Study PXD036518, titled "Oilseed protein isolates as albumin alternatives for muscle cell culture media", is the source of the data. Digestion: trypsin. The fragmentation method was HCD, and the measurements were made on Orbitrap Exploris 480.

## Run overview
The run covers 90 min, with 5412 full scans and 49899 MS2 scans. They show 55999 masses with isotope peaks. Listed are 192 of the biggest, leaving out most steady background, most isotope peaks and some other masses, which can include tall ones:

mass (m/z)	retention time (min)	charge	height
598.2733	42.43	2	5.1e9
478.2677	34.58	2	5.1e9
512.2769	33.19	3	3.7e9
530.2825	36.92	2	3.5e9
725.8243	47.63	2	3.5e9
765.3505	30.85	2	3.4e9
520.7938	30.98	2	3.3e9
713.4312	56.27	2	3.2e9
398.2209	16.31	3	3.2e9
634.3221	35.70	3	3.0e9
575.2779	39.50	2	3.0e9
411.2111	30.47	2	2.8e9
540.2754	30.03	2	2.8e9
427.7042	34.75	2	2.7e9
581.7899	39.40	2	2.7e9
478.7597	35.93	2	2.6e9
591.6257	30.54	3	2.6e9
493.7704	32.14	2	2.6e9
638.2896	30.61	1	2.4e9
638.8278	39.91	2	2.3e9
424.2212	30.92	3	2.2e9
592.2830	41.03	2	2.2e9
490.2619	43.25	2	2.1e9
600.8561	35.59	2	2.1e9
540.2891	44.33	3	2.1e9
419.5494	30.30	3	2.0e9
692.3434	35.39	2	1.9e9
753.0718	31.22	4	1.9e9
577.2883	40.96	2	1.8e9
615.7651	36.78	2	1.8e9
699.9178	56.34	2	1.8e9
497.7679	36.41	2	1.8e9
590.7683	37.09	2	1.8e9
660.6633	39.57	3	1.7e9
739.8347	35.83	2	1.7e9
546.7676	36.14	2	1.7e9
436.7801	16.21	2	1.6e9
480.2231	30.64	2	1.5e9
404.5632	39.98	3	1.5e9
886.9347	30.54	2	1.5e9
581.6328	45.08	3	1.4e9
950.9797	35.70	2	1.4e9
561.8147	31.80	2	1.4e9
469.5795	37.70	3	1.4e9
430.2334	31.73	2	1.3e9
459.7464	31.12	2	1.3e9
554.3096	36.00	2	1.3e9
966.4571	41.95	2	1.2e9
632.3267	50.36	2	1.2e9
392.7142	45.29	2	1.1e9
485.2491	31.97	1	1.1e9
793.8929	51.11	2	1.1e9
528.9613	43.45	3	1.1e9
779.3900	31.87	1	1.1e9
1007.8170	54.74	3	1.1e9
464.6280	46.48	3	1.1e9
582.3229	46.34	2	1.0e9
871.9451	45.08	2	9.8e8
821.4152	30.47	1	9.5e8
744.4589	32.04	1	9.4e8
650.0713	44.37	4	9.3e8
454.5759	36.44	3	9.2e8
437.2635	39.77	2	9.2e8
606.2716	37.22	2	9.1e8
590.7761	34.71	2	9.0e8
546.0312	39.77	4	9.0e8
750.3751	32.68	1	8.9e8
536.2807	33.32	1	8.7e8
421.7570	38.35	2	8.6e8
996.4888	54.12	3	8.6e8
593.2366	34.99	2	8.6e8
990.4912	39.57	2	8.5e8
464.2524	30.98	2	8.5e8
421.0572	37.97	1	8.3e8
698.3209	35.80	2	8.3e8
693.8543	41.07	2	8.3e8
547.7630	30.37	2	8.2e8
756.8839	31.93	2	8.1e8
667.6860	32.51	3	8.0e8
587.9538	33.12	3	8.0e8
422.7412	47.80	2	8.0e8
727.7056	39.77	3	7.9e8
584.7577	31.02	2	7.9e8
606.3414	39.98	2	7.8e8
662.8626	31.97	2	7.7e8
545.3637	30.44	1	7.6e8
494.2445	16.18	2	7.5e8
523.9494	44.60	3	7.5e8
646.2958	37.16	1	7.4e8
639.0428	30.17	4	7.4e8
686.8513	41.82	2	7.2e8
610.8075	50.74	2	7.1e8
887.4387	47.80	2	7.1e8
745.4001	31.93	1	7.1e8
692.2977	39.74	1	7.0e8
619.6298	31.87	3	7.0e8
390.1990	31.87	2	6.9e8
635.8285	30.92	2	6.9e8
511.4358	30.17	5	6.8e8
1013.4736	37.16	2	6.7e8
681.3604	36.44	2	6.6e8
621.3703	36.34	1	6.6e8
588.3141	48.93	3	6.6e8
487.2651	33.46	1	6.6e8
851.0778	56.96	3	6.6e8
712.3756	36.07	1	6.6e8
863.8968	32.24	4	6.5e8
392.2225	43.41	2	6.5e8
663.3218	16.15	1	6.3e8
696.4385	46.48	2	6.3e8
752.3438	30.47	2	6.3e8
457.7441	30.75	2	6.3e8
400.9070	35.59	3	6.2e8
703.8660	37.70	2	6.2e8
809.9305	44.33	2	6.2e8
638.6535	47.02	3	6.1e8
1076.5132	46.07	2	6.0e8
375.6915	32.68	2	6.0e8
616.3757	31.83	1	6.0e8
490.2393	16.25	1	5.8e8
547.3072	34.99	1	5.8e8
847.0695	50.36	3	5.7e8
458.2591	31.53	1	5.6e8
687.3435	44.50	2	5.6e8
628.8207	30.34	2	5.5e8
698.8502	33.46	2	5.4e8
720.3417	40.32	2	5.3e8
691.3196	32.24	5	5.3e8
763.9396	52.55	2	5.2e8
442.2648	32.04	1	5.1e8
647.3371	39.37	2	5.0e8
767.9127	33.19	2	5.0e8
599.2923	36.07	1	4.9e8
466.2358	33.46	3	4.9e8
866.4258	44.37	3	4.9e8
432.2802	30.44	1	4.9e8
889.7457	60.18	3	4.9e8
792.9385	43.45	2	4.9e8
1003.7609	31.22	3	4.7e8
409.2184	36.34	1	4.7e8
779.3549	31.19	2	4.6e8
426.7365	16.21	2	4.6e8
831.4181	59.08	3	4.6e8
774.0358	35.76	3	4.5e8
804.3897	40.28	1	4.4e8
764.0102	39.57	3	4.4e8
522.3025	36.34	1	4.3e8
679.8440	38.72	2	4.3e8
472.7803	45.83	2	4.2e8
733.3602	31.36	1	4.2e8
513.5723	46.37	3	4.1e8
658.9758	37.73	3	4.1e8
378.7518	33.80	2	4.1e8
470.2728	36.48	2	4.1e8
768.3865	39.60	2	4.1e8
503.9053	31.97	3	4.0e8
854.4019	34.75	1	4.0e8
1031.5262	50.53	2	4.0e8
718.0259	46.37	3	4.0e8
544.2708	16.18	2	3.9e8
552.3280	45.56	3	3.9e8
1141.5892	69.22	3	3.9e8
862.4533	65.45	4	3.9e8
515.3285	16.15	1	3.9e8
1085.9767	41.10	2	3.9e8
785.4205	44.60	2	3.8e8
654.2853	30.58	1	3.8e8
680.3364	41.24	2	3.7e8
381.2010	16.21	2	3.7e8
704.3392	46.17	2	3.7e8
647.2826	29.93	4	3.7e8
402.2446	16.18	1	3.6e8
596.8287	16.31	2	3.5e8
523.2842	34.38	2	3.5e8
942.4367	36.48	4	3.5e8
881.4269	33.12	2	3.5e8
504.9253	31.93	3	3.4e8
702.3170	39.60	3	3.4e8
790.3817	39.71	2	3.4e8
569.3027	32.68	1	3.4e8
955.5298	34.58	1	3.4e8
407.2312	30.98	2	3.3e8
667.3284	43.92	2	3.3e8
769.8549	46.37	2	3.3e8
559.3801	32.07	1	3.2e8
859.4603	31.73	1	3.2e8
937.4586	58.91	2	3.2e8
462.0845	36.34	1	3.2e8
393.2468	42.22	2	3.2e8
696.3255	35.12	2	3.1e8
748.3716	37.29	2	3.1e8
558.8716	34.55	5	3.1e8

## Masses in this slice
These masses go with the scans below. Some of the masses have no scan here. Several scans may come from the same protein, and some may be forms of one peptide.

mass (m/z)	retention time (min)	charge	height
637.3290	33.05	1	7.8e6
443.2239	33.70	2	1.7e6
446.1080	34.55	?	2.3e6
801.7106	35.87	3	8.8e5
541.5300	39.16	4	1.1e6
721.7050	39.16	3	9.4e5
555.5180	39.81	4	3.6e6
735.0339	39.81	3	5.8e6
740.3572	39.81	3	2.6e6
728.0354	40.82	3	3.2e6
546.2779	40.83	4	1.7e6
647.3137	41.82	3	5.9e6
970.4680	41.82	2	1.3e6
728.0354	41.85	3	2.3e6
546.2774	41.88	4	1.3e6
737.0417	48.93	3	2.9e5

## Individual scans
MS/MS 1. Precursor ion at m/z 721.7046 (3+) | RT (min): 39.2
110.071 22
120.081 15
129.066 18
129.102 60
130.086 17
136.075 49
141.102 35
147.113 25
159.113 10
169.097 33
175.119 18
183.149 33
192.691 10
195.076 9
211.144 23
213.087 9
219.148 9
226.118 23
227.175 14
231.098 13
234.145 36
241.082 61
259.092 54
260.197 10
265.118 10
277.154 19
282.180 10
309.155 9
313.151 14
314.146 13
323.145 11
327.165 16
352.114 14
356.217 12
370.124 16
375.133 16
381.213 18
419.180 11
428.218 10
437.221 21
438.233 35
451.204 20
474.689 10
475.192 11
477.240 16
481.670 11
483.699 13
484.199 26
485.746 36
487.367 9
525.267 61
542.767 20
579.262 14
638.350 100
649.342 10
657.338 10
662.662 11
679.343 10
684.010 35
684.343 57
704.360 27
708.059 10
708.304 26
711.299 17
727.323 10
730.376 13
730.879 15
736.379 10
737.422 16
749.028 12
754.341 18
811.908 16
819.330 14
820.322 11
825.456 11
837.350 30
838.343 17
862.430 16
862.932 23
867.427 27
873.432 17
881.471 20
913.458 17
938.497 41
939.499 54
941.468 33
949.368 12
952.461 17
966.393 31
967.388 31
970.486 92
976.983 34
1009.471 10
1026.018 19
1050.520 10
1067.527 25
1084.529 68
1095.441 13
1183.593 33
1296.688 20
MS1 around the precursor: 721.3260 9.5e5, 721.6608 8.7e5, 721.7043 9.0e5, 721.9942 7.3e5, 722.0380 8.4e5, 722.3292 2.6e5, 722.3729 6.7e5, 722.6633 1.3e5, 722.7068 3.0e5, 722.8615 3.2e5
Ions assigned: [(147.113, "y1"), (260.197, "y2"), (736.379, "y6"), (873.432, "y7"), (437.221, "y7^2"), (970.486, "y8"), (485.746, "y8^2"), (1084.529, "y9"), (542.767, "y9^2"), (1183.593, "y10"), (1296.688, "y11"), (730.376, "y12^2"), (811.908, "y13^2"), (862.430, "y14^2"), (941.468, "y16^2"), (976.983, "y17^2"), (684.010, "y18^3"), (211.144, "b2"), (282.180, "b3"), (704.360, "b7"), (867.427, "b8"), (952.461, "b17^2"), (129.102, "y1-18"), (130.086, "y1-17"), (428.218, "y7-18^2"), (183.149, "a2"), (226.118, "int(PAG)"), (327.165, "int(PAGT)"), (711.299, "int(PHD[Dehydrated]HQN)"), (110.071, "immonium H"), (136.075, "immonium Y"), (684.343, "y18^3 M+1"), (730.879, "y12^2 M+1"), (862.932, "y14^2 M+1")]
Suggested sequence: IPAGTTYYLVNPHD[Dehydrated]HQNLK, 85%

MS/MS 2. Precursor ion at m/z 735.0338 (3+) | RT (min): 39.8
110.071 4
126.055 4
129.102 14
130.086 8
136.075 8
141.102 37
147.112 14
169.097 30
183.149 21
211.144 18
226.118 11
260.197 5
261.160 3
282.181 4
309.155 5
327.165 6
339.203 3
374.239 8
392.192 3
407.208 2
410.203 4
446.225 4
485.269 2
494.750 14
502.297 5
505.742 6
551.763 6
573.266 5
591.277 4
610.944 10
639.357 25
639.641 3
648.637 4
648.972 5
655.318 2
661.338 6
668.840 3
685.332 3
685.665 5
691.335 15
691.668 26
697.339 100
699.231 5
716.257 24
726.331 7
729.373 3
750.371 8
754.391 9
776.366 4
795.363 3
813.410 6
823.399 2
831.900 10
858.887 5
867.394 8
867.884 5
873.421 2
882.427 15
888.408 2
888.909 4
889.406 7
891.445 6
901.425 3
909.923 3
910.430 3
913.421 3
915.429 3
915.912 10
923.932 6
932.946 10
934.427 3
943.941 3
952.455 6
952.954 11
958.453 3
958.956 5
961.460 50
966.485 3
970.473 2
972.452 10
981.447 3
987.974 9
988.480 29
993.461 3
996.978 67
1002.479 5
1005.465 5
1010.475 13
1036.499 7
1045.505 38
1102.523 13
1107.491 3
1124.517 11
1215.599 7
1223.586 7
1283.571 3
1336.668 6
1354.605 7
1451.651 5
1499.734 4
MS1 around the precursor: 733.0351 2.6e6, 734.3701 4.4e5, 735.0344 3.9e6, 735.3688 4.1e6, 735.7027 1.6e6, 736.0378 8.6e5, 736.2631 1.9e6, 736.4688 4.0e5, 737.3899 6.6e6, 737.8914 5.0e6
Ions assigned: nothing assigned
Suggested sequence: unidentified

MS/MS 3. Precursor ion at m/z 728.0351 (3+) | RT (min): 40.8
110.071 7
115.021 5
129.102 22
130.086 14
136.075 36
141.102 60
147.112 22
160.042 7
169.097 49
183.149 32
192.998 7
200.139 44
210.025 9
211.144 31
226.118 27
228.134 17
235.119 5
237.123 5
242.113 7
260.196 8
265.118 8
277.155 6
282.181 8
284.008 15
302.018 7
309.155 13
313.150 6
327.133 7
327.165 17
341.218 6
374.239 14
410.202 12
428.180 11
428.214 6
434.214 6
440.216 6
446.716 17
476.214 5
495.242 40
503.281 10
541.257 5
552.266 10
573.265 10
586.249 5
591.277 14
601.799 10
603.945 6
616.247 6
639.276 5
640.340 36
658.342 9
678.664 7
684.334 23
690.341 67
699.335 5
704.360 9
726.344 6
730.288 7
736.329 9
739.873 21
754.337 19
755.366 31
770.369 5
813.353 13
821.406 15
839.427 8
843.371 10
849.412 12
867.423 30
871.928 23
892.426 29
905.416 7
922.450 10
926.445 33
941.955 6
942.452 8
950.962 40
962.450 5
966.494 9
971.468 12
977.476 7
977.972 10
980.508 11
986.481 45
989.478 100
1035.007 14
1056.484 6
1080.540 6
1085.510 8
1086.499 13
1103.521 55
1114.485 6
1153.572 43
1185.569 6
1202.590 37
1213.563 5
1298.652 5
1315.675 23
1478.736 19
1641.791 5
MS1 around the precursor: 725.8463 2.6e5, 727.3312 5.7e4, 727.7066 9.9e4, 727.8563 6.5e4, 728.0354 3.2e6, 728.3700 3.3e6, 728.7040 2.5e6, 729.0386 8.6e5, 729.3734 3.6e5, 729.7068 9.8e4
Compared with scan 1, the neutral mass is about 18.99 Da heavier. Recurring here: scan 1's b2, b3, b7, b8, y1 and y2. Moved by the same mass, divided by the ion's charge: scan 1's y6 to 755.366, y7 to 892.426, y7^2 to 446.716, y8 to 989.478, y8^2 to 495.242.
Ions assigned: [(147.112, "y1"), (260.196, "y2"), (374.239, "y3"), (503.281, "y4"), (640.340, "y5"), (755.366, "y6"), (892.426, "y7"), (446.716, "y7^2"), (989.478, "y8"), (495.242, "y8^2"), (1103.521, "y9"), (552.266, "y9^2"), (1202.590, "y10"), (601.799, "y10^2"), (1315.675, "y11"), (658.342, "y11^2"), (1478.736, "y12"), (739.873, "y12^2"), (1641.791, "y13"), (821.406, "y13^2"), (871.928, "y14^2"), (922.450, "y15^2"), (950.962, "y16^2"), (986.481, "y17^2"), (1035.007, "y18^2"), (690.341, "y18^3"), (211.144, "b2"), (282.181, "b3"), (704.360, "b7"), (867.423, "b8"), (980.508, "b9"), (129.102, "y1-18"), (130.086, "y1-17"), (971.468, "y8-18"), (1085.510, "y9-18"), (1086.499, "y9-17"), (1185.569, "y10-17"), (1298.652, "y11-17"), (941.955, "y16-18^2"), (942.452, "y16-17^2"), (977.476, "y17-18^2"), (977.972, "y17-17^2"), (849.412, "b8-18"), (183.149, "a2"), (839.427, "a8"), (141.102, "int(PA-28)"), (169.097, "int(PA)"), (200.139, "int(NL-28)"), (226.118, "int(PAG)"), (228.134, "int(NL)"), (235.119, "int(PH)"), (237.123, "int(TY-28)"), (265.118, "int(TY)"), (277.155, "int(YL)"), (327.133, "int(YY)"), (327.165, "int(PAGT)"), (428.180, "int(TYY)"), (428.214, "int(PAGTT)"), (440.216, "int(YYL)"), (591.277, "int(PAGTTY)"), (616.247, "int(PHDHQ[Deamidated])"), (730.288, "int(PHDHQ[Deamidated]N)"), (110.071, "immonium H"), (136.075, "immonium Y")]
Suggested sequence: IPAGTTYYLVNPHDHQ[Deamidated]NLK, 95%

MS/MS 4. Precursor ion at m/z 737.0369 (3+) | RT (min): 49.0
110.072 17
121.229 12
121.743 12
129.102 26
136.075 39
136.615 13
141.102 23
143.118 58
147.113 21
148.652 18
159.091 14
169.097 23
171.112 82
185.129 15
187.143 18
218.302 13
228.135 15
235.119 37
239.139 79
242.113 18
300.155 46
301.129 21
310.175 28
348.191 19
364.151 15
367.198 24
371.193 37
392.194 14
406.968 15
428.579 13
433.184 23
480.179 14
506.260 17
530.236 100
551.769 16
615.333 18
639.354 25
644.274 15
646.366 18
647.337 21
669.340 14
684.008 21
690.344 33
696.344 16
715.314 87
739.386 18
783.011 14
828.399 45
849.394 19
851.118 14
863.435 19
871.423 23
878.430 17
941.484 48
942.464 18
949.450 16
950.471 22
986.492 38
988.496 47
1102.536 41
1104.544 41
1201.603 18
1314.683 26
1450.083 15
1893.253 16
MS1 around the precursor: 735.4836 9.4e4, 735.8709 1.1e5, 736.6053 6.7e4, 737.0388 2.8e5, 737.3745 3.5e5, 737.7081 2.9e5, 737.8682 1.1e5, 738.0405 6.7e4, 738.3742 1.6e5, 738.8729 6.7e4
Ions assigned: [(147.113, "y1"), (639.354, "y5"), (988.496, "y8"), (1102.536, "y9"), (551.769, "y9^2"), (1201.603, "y10"), (1314.683, "y11"), (739.386, "y12^2"), (871.423, "y14^2"), (950.471, "y16^2"), (239.139, "b2"), (310.175, "b3"), (367.198, "b4"), (129.102, "y1-18"), (110.072, "immonium H"), (136.075, "immonium Y")]
Suggested sequence: [Formyl]-IPAGTTYYLVNPHDHQNLK, 85%

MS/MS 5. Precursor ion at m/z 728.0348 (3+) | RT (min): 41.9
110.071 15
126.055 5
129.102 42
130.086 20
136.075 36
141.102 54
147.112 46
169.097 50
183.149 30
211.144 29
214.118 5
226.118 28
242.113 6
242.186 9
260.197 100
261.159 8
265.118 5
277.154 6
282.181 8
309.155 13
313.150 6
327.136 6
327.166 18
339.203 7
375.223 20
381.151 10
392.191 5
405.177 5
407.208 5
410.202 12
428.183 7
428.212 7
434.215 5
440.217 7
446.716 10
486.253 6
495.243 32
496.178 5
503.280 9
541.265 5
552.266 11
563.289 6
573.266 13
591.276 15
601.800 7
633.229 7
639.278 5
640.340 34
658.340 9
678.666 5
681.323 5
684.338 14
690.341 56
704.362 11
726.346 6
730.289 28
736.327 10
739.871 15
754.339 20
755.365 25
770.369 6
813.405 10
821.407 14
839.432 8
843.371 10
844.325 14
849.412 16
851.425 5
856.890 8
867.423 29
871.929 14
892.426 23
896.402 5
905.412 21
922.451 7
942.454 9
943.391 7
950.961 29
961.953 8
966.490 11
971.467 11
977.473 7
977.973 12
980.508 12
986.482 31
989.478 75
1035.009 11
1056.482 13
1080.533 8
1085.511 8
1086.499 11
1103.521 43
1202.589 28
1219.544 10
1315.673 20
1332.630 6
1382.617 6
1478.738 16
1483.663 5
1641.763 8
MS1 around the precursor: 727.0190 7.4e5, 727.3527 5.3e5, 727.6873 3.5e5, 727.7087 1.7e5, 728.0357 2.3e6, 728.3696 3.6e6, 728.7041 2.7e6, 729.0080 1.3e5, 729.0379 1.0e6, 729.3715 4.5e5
The same precursor as scan 3. A modification may sit on another residue here, which would move the fragments between the two sites. The peaks in common include that scan's y12^2, y13^2, y14^2, y15^2, y16^2, y17^2, y18^2 and y18^3.
Ions assigned: [(147.112, "y1"), (260.197, "y2"), (375.223, "y3"), (503.280, "y4"), (640.340, "y5"), (755.365, "y6"), (892.426, "y7"), (446.716, "y7^2"), (989.478, "y8"), (495.243, "y8^2"), (1103.521, "y9"), (552.266, "y9^2"), (1202.589, "y10"), (601.800, "y10^2"), (1315.673, "y11"), (658.340, "y11^2"), (1478.738, "y12"), (739.871, "y12^2"), (821.407, "y13^2"), (871.929, "y14^2"), (922.451, "y15^2"), (950.961, "y16^2"), (986.482, "y17^2"), (1035.009, "y18^2"), (690.341, "y18^3"), (211.144, "b2"), (282.181, "b3"), (339.203, "b4"), (704.362, "b7"), (867.423, "b8"), (980.508, "b9"), (961.953, "b17^2"), (129.102, "y1-18"), (130.086, "y1-17"), (242.186, "y2-18"), (486.253, "y4-17"), (971.467, "y8-18"), (1085.511, "y9-18"), (1086.499, "y9-17"), (942.454, "y16-17^2"), (977.473, "y17-18^2"), (977.973, "y17-17^2"), (849.412, "b8-18"), (183.149, "a2"), (839.432, "a8"), (141.102, "int(PA-28)"), (169.097, "int(PA)"), (214.118, "int(VN)"), (226.118, "int(PAG)"), (265.118, "int(TY)"), (277.154, "int(YL)"), (327.136, "int(YY)"), (327.166, "int(PAGT)"), (381.151, "int(DHQ)"), (428.183, "int(TYY)"), (428.212, "int(PAGTT)"), (440.217, "int(YYL)"), (496.178, "int(DHQN[Deamidated])"), (541.265, "int(TYYL)"), (591.276, "int(PAGTTY)"), (730.289, "int(PHDHQN[Deamidated])"), (110.071, "immonium H"), (136.075, "immonium Y")]
Suggested sequence: IPAGTTYYLVNPHDHQN[Deamidated]LK, 99%

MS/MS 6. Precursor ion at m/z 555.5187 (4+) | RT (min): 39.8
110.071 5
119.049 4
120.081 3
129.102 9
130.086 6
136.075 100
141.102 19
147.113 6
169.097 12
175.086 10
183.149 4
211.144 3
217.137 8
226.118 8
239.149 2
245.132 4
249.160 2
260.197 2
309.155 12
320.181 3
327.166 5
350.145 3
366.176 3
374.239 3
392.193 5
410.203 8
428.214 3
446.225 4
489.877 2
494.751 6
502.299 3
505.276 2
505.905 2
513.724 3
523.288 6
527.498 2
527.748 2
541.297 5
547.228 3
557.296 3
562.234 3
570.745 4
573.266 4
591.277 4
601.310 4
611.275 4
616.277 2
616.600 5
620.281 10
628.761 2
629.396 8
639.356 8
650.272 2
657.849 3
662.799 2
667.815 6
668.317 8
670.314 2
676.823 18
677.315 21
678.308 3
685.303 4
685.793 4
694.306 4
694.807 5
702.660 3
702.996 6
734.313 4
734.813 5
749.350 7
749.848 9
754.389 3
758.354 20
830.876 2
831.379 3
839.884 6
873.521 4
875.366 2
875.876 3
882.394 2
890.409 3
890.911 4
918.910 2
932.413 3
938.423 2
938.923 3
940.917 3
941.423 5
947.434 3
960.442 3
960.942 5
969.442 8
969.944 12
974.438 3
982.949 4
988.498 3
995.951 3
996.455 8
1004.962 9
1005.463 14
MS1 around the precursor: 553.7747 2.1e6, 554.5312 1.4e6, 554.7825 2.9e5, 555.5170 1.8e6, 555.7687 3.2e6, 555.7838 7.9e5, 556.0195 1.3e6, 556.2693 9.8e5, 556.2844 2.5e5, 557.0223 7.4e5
Ions assigned: nothing assigned
Suggested sequence: no reliable match

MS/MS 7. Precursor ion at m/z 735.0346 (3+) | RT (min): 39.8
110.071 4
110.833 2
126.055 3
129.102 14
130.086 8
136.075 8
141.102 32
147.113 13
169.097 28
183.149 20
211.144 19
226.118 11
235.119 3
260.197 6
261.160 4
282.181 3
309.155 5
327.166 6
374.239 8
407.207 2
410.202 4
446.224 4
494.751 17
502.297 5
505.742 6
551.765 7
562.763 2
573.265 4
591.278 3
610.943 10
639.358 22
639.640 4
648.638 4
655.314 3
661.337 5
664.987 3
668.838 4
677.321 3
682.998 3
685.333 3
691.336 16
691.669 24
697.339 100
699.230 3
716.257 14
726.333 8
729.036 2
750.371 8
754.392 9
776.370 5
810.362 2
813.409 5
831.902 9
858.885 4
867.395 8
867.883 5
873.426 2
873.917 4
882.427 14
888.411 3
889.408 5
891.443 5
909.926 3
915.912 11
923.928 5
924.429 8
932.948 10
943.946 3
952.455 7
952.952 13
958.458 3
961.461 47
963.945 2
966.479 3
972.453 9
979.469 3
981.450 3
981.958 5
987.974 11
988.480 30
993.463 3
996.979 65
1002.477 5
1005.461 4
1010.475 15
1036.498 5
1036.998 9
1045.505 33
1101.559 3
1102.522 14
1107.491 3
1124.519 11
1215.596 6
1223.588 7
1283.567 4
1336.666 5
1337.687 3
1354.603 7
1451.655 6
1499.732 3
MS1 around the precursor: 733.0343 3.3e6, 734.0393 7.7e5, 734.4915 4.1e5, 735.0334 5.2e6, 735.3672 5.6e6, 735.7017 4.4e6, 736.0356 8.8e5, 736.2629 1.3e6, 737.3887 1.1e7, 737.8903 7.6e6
Ions assigned: nothing assigned
Suggested sequence: unknown

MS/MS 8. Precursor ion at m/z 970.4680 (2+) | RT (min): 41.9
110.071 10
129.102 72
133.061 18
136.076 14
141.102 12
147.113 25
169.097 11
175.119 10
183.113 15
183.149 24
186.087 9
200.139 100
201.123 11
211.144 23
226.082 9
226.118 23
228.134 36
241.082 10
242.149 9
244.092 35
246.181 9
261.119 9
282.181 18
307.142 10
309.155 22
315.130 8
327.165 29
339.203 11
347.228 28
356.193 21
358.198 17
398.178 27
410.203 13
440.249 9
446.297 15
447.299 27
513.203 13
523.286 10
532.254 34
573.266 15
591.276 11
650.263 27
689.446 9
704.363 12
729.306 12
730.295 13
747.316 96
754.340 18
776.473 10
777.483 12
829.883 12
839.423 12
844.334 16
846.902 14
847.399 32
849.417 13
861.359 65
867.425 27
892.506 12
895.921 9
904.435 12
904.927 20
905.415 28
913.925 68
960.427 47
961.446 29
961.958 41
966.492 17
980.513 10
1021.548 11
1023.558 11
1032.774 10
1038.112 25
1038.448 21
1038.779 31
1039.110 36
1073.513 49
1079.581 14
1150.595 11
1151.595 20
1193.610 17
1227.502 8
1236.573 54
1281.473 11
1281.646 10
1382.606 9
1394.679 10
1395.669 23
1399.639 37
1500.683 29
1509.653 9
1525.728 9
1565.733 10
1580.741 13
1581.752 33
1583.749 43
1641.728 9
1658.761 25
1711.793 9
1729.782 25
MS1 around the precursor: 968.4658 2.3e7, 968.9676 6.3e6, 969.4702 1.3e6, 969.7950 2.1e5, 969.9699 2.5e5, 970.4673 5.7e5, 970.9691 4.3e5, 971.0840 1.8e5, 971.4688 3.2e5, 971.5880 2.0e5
Against scan 1, the neutral mass is about 223.17 Da lighter. The peaks in common include that scan's b2, b3, b7 and b8. Moved by the same mass: scan 1's y6 to 513.203 (y4 here), y7 to 650.263 (y5 here), y8 to 747.316 (y6 here), y9 to 861.359 (y7 here), y10 to 960.427 (y8 here).
Ions assigned: [(133.061, "y1"), (261.119, "y2"), (398.178, "y3"), (513.203, "y4"), (650.263, "y5"), (747.316, "y6"), (861.359, "y7"), (960.427, "y8"), (1073.513, "y9"), (1236.573, "y10"), (1399.639, "y11"), (1500.683, "y12"), (1658.761, "y14"), (829.883, "y14^2"), (1729.782, "y15"), (913.925, "y16^2"), (211.144, "b2"), (282.181, "b3"), (339.203, "b4"), (440.249, "b5"), (704.363, "b7"), (867.425, "b8"), (980.513, "b9"), (1079.581, "b10"), (1193.610, "b11"), (904.435, "b16^2"), (244.092, "y2-17"), (729.306, "y6-18"), (730.295, "y6-17"), (844.334, "y7-17"), (1382.606, "y11-17"), (1641.728, "y14-17"), (1711.793, "y15-18"), (904.927, "y16-18^2"), (905.415, "y16-17^2"), (523.286, "b6-18"), (849.417, "b8-18"), (1525.728, "b14-17"), (895.921, "b16-17^2"), (183.149, "a2"), (961.958, "precursor-17^2"), (141.102, "int(PA-28)"), (169.097, "int(PA)"), (226.118, "int(PAG)"), (327.165, "int(PAGT)"), (591.276, "int(PAGTTY)"), (110.071, "immonium H"), (136.076, "immonium Y")]
Suggested sequence: IPAGTTYYLVNPHDHQN, 99%

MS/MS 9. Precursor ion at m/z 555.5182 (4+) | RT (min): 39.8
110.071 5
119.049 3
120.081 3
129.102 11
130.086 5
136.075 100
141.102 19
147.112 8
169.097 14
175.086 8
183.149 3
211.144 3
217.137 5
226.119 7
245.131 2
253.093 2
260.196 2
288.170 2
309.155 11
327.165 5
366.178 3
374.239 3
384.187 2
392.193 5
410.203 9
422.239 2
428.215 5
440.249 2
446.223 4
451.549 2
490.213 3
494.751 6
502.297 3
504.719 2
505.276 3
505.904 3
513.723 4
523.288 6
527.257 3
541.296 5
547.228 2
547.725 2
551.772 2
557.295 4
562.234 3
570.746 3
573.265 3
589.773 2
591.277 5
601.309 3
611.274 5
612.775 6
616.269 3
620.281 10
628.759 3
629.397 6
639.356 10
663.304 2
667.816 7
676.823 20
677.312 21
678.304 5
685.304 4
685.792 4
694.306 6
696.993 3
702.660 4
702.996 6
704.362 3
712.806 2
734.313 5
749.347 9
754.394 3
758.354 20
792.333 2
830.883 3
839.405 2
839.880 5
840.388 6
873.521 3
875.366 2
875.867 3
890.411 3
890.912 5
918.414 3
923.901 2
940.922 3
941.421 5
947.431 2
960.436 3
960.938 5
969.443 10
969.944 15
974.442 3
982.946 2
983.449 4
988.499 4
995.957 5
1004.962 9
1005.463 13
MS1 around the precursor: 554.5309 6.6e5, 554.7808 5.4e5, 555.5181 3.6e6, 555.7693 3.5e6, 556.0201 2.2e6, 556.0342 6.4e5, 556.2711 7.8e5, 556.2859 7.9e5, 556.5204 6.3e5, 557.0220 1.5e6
Ions assigned: nothing assigned
Suggested sequence: unknown

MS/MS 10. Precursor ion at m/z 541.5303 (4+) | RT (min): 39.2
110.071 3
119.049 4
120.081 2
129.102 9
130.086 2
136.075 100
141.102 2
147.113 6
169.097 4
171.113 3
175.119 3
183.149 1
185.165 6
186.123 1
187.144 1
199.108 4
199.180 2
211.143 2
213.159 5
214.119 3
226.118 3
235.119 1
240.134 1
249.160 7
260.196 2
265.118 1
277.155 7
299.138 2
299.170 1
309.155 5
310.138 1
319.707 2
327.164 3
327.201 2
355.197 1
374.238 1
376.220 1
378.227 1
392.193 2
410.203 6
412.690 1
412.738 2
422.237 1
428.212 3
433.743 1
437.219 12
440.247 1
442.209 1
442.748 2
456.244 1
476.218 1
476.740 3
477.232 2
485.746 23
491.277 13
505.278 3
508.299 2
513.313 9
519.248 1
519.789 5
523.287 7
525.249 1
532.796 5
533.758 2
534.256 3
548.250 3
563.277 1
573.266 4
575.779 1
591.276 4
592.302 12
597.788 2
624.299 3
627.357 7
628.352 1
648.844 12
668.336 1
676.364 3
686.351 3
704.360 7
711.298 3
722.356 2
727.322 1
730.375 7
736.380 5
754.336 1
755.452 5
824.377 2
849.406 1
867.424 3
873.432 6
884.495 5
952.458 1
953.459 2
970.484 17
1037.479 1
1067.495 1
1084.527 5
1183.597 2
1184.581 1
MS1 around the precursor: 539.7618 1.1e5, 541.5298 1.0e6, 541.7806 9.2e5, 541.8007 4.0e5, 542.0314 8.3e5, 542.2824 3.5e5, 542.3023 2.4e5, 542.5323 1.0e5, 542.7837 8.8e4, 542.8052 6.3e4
The same neutral mass as scan 1, at another charge and at about the same time. Shared peaks include scan 1's y6, y7, y7^2, y8, y8^2, y9, y10 and y12^2.
Ions assigned: [(147.113, "y1"), (260.196, "y2"), (374.238, "y3"), (736.380, "y6"), (873.432, "y7"), (437.219, "y7^2"), (970.484, "y8"), (485.746, "y8^2"), (1084.527, "y9"), (1183.597, "y10"), (592.302, "y10^2"), (648.844, "y11^2"), (730.375, "y12^2"), (211.143, "b2"), (440.247, "b5"), (704.360, "b7"), (867.424, "b8"), (952.458, "b17^2"), (129.102, "y1-18"), (130.086, "y1-17"), (428.212, "y7-18^2"), (953.459, "y8-17"), (476.740, "y8-18^2"), (477.232, "y8-17^2"), (1067.495, "y9-17"), (533.758, "y9-18^2"), (534.256, "y9-17^2"), (422.237, "b5-18"), (523.287, "b6-18"), (686.351, "b7-18"), (849.406, "b8-18"), (183.149, "a2"), (676.364, "a7"), (141.102, "int(PA-28)"), (169.097, "int(PA)"), (185.165, "int(LV-28)"), (186.123, "int(VN-28)"), (213.159, "int(LV)"), (214.119, "int(VN)"), (226.118, "int(PAG)"), (235.119, "int(PH)"), (249.160, "int(YL-28)"), (265.118, "int(TY)"), (277.155, "int(YL)"), (327.164, "int(PAGT)"), (327.201, "int(LVN)"), (376.220, "int(YLV)"), (591.276, "int(PAGTTY)"), (711.298, "int(PHD[Dehydrated]HQN)"), (110.071, "immonium H"), (136.075, "immonium Y")]
Suggested sequence: IPAGTTYYLVNPHD[Dehydrated]HQNLK, 85%

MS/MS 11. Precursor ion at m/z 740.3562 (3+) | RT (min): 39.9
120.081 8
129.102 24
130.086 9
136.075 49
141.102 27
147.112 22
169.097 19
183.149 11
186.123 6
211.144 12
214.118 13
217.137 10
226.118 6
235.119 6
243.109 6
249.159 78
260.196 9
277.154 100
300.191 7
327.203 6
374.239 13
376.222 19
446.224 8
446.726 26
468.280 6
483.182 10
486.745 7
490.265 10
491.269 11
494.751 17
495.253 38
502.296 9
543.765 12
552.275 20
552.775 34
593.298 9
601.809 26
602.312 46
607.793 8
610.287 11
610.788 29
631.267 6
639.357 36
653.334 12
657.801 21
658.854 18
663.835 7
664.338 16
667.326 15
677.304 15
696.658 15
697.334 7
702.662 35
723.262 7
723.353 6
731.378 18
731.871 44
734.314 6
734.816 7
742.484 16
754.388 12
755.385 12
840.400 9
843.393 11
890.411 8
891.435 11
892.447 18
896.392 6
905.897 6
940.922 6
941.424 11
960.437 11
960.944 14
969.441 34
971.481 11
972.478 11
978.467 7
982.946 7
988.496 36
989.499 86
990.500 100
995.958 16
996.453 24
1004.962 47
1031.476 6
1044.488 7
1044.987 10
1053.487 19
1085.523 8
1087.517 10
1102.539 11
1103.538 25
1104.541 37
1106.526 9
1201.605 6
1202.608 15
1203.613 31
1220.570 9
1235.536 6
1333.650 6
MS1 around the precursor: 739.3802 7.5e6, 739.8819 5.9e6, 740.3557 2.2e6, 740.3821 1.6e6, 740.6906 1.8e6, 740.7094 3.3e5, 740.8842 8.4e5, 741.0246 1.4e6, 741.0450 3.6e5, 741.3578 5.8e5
Ions assigned: nothing assigned
Suggested sequence: no peptide assigned

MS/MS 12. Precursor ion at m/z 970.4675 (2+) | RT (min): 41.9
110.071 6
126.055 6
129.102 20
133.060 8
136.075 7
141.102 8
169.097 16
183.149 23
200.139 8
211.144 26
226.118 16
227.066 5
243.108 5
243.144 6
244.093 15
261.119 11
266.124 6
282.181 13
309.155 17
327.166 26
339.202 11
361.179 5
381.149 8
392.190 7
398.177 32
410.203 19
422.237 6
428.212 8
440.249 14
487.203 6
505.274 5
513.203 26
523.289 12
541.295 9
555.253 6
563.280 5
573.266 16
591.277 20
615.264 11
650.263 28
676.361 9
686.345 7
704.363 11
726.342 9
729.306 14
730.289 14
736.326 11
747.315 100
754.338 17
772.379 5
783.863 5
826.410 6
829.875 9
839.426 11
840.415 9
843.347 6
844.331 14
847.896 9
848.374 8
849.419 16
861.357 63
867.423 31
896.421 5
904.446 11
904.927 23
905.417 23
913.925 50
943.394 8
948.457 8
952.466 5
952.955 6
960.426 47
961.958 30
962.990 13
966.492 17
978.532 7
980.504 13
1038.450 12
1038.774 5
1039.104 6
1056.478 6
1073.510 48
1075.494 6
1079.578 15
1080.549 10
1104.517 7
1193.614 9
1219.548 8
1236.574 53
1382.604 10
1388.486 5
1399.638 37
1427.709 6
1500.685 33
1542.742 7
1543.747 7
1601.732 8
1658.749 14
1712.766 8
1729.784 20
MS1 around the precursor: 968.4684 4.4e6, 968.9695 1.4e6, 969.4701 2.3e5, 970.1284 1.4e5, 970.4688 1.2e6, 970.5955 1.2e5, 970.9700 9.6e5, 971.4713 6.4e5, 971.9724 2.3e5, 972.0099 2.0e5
The same precursor as scan 8 and at about the same time. Shared peaks include that scan's y9, y10, y11, y12, y14, y14^2, y15 and y16^2.
Ions assigned: [(133.060, "y1"), (261.119, "y2"), (398.177, "y3"), (513.203, "y4"), (650.263, "y5"), (747.315, "y6"), (861.357, "y7"), (960.426, "y8"), (1073.510, "y9"), (1236.574, "y10"), (1399.638, "y11"), (1500.685, "y12"), (1601.732, "y13"), (1658.749, "y14"), (829.875, "y14^2"), (1729.784, "y15"), (913.925, "y16^2"), (211.144, "b2"), (282.181, "b3"), (339.202, "b4"), (440.249, "b5"), (541.295, "b6"), (704.363, "b7"), (867.423, "b8"), (980.504, "b9"), (1079.578, "b10"), (1193.614, "b11"), (1542.742, "b14"), (840.415, "b15^2"), (904.446, "b16^2"), (243.108, "y2-18"), (244.093, "y2-17"), (381.149, "y3-17"), (729.306, "y6-18"), (730.289, "y6-17"), (843.347, "y7-18"), (844.331, "y7-17"), (943.394, "y8-17"), (1056.478, "y9-17"), (1219.548, "y10-17"), (1382.604, "y11-17"), (1712.766, "y15-17"), (904.927, "y16-18^2"), (905.417, "y16-17^2"), (422.237, "b5-18"), (523.289, "b6-18"), (686.345, "b7-18"), (849.419, "b8-18"), (183.149, "a2"), (676.361, "a7"), (839.426, "a8"), (961.958, "precursor-17^2"), (141.102, "int(PA-28)"), (169.097, "int(PA)"), (226.118, "int(PAG)"), (266.124, "int(HQ)"), (327.166, "int(PAGT)"), (428.212, "int(PAGTT)"), (487.203, "int(PHDH)"), (591.277, "int(PAGTTY)"), (615.264, "int(PHDHQ)"), (110.071, "immonium H"), (136.075, "immonium Y"), (1543.747, "b14 M+1")]
Suggested sequence: IPAGTTYYLVNPHDHQN, 99%

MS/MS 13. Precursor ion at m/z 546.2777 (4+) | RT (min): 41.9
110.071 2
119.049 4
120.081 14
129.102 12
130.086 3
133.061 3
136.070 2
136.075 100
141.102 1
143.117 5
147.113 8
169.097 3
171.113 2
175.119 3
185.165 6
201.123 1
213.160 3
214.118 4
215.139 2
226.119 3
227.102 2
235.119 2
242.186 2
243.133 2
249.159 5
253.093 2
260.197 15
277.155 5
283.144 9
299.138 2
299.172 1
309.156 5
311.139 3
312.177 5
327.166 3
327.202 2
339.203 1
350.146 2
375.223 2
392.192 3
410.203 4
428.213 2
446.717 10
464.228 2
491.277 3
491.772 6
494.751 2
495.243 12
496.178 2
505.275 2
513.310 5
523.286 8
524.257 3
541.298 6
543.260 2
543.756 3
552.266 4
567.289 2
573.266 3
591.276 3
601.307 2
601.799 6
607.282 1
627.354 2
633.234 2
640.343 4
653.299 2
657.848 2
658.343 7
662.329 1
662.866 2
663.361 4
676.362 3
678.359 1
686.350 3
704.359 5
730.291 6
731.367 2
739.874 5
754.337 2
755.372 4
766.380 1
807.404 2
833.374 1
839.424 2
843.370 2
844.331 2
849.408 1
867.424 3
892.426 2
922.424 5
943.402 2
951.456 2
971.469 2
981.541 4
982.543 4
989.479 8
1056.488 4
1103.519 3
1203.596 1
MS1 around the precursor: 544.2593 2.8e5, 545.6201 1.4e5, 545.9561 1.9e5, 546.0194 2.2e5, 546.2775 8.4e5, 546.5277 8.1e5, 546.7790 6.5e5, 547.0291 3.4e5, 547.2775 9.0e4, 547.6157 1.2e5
Same neutral mass as scan 5, in a different charge state and at about the same time. Recurring here: scan 5's y7^2, y8, y8^2, y9, y9^2, y10^2, y11^2 and y12^2.
Ions assigned: [(147.113, "y1"), (260.197, "y2"), (375.223, "y3"), (640.343, "y5"), (214.118, "y5^3"), (755.372, "y6"), (892.426, "y7"), (446.717, "y7^2"), (989.479, "y8"), (495.243, "y8^2"), (1103.519, "y9"), (552.266, "y9^2"), (601.799, "y10^2"), (658.343, "y11^2"), (739.874, "y12^2"), (339.203, "b4"), (541.298, "b6"), (704.359, "b7"), (867.424, "b8"), (129.102, "y1-18"), (130.086, "y1-17"), (242.186, "y2-18"), (971.469, "y8-18"), (543.260, "y9-18^2"), (543.756, "y9-17^2"), (731.367, "y12-17^2"), (523.286, "b6-18"), (686.350, "b7-18"), (849.408, "b8-18"), (676.362, "a7"), (839.424, "a8"), (141.102, "int(PA-28)"), (169.097, "int(PA)"), (185.165, "int(LV-28)"), (213.160, "int(LV)"), (226.119, "int(PAG)"), (235.119, "int(PH)"), (249.159, "int(YL-28)"), (253.093, "int(HD)"), (277.155, "int(YL)"), (327.166, "int(PAGT)"), (327.202, "int(LVN)"), (350.146, "int(PHD)"), (428.213, "int(PAGTT)"), (496.178, "int(DHQN[Deamidated])"), (591.276, "int(PAGTTY)"), (730.291, "int(PHDHQN[Deamidated])"), (110.071, "immonium H"), (136.075, "immonium Y")]
Suggested sequence: IPAGTTYYLVNPHDHQN[Deamidated]LK, 98%

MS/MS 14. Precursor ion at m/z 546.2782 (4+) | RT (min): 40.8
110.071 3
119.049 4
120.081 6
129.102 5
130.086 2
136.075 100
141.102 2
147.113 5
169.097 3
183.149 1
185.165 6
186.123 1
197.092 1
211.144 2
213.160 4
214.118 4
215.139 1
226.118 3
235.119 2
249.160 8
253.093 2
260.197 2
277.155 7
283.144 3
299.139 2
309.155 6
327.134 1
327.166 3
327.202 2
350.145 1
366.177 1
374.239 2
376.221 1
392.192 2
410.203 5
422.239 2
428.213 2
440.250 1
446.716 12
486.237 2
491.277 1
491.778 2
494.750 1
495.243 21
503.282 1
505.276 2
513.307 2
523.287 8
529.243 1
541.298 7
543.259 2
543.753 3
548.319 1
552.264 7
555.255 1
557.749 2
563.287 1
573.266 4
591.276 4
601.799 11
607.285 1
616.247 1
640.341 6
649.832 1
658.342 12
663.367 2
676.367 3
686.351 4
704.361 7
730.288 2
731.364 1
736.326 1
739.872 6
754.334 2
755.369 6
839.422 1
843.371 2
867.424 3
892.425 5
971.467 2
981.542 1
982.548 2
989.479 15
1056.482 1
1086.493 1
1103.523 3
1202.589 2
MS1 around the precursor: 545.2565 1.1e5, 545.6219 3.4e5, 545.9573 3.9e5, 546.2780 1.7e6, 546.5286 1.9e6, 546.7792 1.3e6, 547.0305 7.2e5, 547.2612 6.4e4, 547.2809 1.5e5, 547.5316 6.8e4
Same neutral mass as scan 3, at another charge and at about the same time. Shared peaks include scan 3's y8, y8^2, y9, y9^2, y10, y10^2, y11^2 and y12^2.
Ions assigned: [(147.113, "y1"), (260.197, "y2"), (374.239, "y3"), (503.282, "y4"), (640.341, "y5"), (214.118, "y5^3"), (755.369, "y6"), (892.425, "y7"), (446.716, "y7^2"), (989.479, "y8"), (495.243, "y8^2"), (1103.523, "y9"), (552.264, "y9^2"), (1202.589, "y10"), (601.799, "y10^2"), (658.342, "y11^2"), (739.872, "y12^2"), (211.144, "b2"), (440.250, "b5"), (541.298, "b6"), (704.361, "b7"), (867.424, "b8"), (129.102, "y1-18"), (130.086, "y1-17"), (971.467, "y8-18"), (486.237, "y8-18^2"), (1086.493, "y9-17"), (543.259, "y9-18^2"), (543.753, "y9-17^2"), (649.832, "y11-17^2"), (731.364, "y12-17^2"), (422.239, "b5-18"), (523.287, "b6-18"), (686.351, "b7-18"), (183.149, "a2"), (676.367, "a7"), (141.102, "int(PA-28)"), (169.097, "int(PA)"), (185.165, "int(LV-28)"), (213.160, "int(LV)"), (226.118, "int(PAG)"), (235.119, "int(PH)"), (249.160, "int(YL-28)"), (253.093, "int(HD)"), (277.155, "int(YL)"), (299.139, "int(YY-28)"), (327.134, "int(YY)"), (327.166, "int(PAGT)"), (327.202, "int(LVN)"), (350.145, "int(PHD)"), (376.221, "int(YLV)"), (428.213, "int(PAGTT)"), (591.276, "int(PAGTTY)"), (616.247, "int(PHDHQ[Deamidated])"), (730.288, "int(PHDHQ[Deamidated]N)"), (110.071, "immonium H"), (136.075, "immonium Y")]
Suggested sequence: IPAGTTYYLVNPHDHQ[Deamidated]NLK, 80%; or IPAGTTYYLVNPHDHQN[Deamidated]LK, 20%

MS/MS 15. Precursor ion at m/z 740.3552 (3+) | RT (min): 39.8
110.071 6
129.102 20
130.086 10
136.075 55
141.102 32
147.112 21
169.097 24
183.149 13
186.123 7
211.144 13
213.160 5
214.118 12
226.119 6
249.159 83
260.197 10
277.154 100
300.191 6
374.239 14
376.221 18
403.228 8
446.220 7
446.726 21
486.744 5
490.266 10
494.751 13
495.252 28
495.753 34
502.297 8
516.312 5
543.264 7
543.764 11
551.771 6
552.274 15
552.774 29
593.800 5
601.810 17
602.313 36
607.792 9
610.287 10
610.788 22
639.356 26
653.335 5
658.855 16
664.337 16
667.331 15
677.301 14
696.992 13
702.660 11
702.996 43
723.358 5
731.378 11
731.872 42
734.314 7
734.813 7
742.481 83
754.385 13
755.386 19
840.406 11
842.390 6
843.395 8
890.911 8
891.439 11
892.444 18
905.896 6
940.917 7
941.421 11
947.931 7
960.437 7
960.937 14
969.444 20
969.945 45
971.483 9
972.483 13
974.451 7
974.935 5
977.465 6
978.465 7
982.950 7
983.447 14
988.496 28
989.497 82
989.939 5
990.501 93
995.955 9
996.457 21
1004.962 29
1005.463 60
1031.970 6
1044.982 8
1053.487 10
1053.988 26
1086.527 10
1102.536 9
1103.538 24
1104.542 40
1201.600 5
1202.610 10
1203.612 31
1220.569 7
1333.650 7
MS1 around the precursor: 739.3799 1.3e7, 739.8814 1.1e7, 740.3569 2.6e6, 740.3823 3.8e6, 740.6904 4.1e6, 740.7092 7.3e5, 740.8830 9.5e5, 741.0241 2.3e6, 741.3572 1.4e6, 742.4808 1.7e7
Ions assigned: nothing assigned
Suggested sequence: none found

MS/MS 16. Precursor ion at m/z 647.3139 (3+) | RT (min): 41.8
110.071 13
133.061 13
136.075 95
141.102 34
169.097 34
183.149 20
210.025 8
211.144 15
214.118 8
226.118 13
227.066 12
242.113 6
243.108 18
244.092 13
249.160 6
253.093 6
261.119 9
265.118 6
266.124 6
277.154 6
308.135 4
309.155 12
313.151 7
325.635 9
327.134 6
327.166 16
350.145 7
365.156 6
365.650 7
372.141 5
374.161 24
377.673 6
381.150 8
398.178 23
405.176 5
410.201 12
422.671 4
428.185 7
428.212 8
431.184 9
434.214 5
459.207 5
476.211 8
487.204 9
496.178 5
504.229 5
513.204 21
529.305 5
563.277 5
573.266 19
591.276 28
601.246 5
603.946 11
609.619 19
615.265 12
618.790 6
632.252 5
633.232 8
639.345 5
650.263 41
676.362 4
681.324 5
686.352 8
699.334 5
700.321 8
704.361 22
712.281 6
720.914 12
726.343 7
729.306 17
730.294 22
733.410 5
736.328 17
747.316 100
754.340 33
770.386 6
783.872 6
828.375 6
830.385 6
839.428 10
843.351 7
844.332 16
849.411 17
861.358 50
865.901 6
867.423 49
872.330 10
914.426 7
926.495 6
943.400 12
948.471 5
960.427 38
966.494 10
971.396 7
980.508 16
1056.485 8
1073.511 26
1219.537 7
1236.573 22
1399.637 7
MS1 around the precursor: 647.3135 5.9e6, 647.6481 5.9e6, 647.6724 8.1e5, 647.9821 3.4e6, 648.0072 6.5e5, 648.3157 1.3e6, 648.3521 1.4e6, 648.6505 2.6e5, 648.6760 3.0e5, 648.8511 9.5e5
The same neutral mass as scan 12, in a different charge state and at about the same time. Shared peaks include that scan's y4, y5, y6, y7, y8, y9, y10 and y11.
Ions assigned: [(133.061, "y1"), (261.119, "y2"), (398.178, "y3"), (513.204, "y4"), (650.263, "y5"), (325.635, "y5^2"), (747.316, "y6"), (374.161, "y6^2"), (861.358, "y7"), (431.184, "y7^2"), (960.427, "y8"), (1073.511, "y9"), (1236.573, "y10"), (618.790, "y10^2"), (1399.637, "y11"), (700.321, "y11^2"), (609.619, "y16^3"), (211.144, "b2"), (704.361, "b7"), (867.423, "b8"), (980.508, "b9"), (243.108, "y2-18"), (244.092, "y2-17"), (381.150, "y3-17"), (496.178, "y4-17"), (632.252, "y5-18"), (633.232, "y5-17"), (729.306, "y6-18"), (730.294, "y6-17"), (365.156, "y6-18^2"), (365.650, "y6-17^2"), (843.351, "y7-18"), (844.332, "y7-17"), (422.671, "y7-17^2"), (943.400, "y8-17"), (1056.485, "y9-17"), (1219.537, "y10-17"), (686.352, "b7-18"), (849.411, "b8-18"), (183.149, "a2"), (676.362, "a7"), (839.428, "a8"), (141.102, "int(PA-28)"), (169.097, "int(PA)"), (214.118, "int(VN)"), (226.118, "int(PAG)"), (249.160, "int(YL-28)"), (253.093, "int(HD)"), (265.118, "int(TY)"), (266.124, "int(HQ)"), (277.154, "int(YL)"), (327.134, "int(YY)"), (327.166, "int(PAGT)"), (350.145, "int(PHD)"), (428.212, "int(PAGTT)"), (487.204, "int(PHDH)"), (591.276, "int(PAGTTY)"), (615.265, "int(PHDHQ)"), (110.071, "immonium H"), (136.075, "immonium Y")]
Suggested sequence: IPAGTTYYLVNPHDHQN, 99%

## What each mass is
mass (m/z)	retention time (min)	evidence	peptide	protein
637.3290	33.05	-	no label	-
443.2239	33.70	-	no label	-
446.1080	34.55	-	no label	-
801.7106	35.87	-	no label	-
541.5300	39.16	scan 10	IPAGTTYYLVNPHD[Dehydrated]HQNLK	CG-4
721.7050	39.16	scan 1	IPAGTTYYLVNPHD[Dehydrated]HQNLK	CG-4
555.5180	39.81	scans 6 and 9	no label	-
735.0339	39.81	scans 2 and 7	no label	-
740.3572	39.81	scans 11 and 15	no label	-
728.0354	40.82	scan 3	IPAGTTYYLVNPHDHQ[Deamidated]NLK	CG-4
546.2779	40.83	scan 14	IPAGTTYYLVNPHDHQ[Deamidated]NLK (site uncertain)	CG-4
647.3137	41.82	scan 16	IPAGTTYYLVNPHDHQN	CG-4
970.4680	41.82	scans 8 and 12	IPAGTTYYLVNPHDHQN	CG-4
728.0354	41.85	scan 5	IPAGTTYYLVNPHDHQN[Deamidated]LK	CG-4
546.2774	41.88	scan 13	IPAGTTYYLVNPHDHQN[Deamidated]LK	CG-4
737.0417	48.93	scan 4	[Formyl]-IPAGTTYYLVNPHDHQNLK	CG-4

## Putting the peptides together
- Scans 1, 3, 4, 5, 8, 10, 12, 13, 14 and 16: 2 peptides of Beta-conglycinin beta subunit 2 (CG-4, F7J077). These scans cover residues 126-144 of its 439 residues.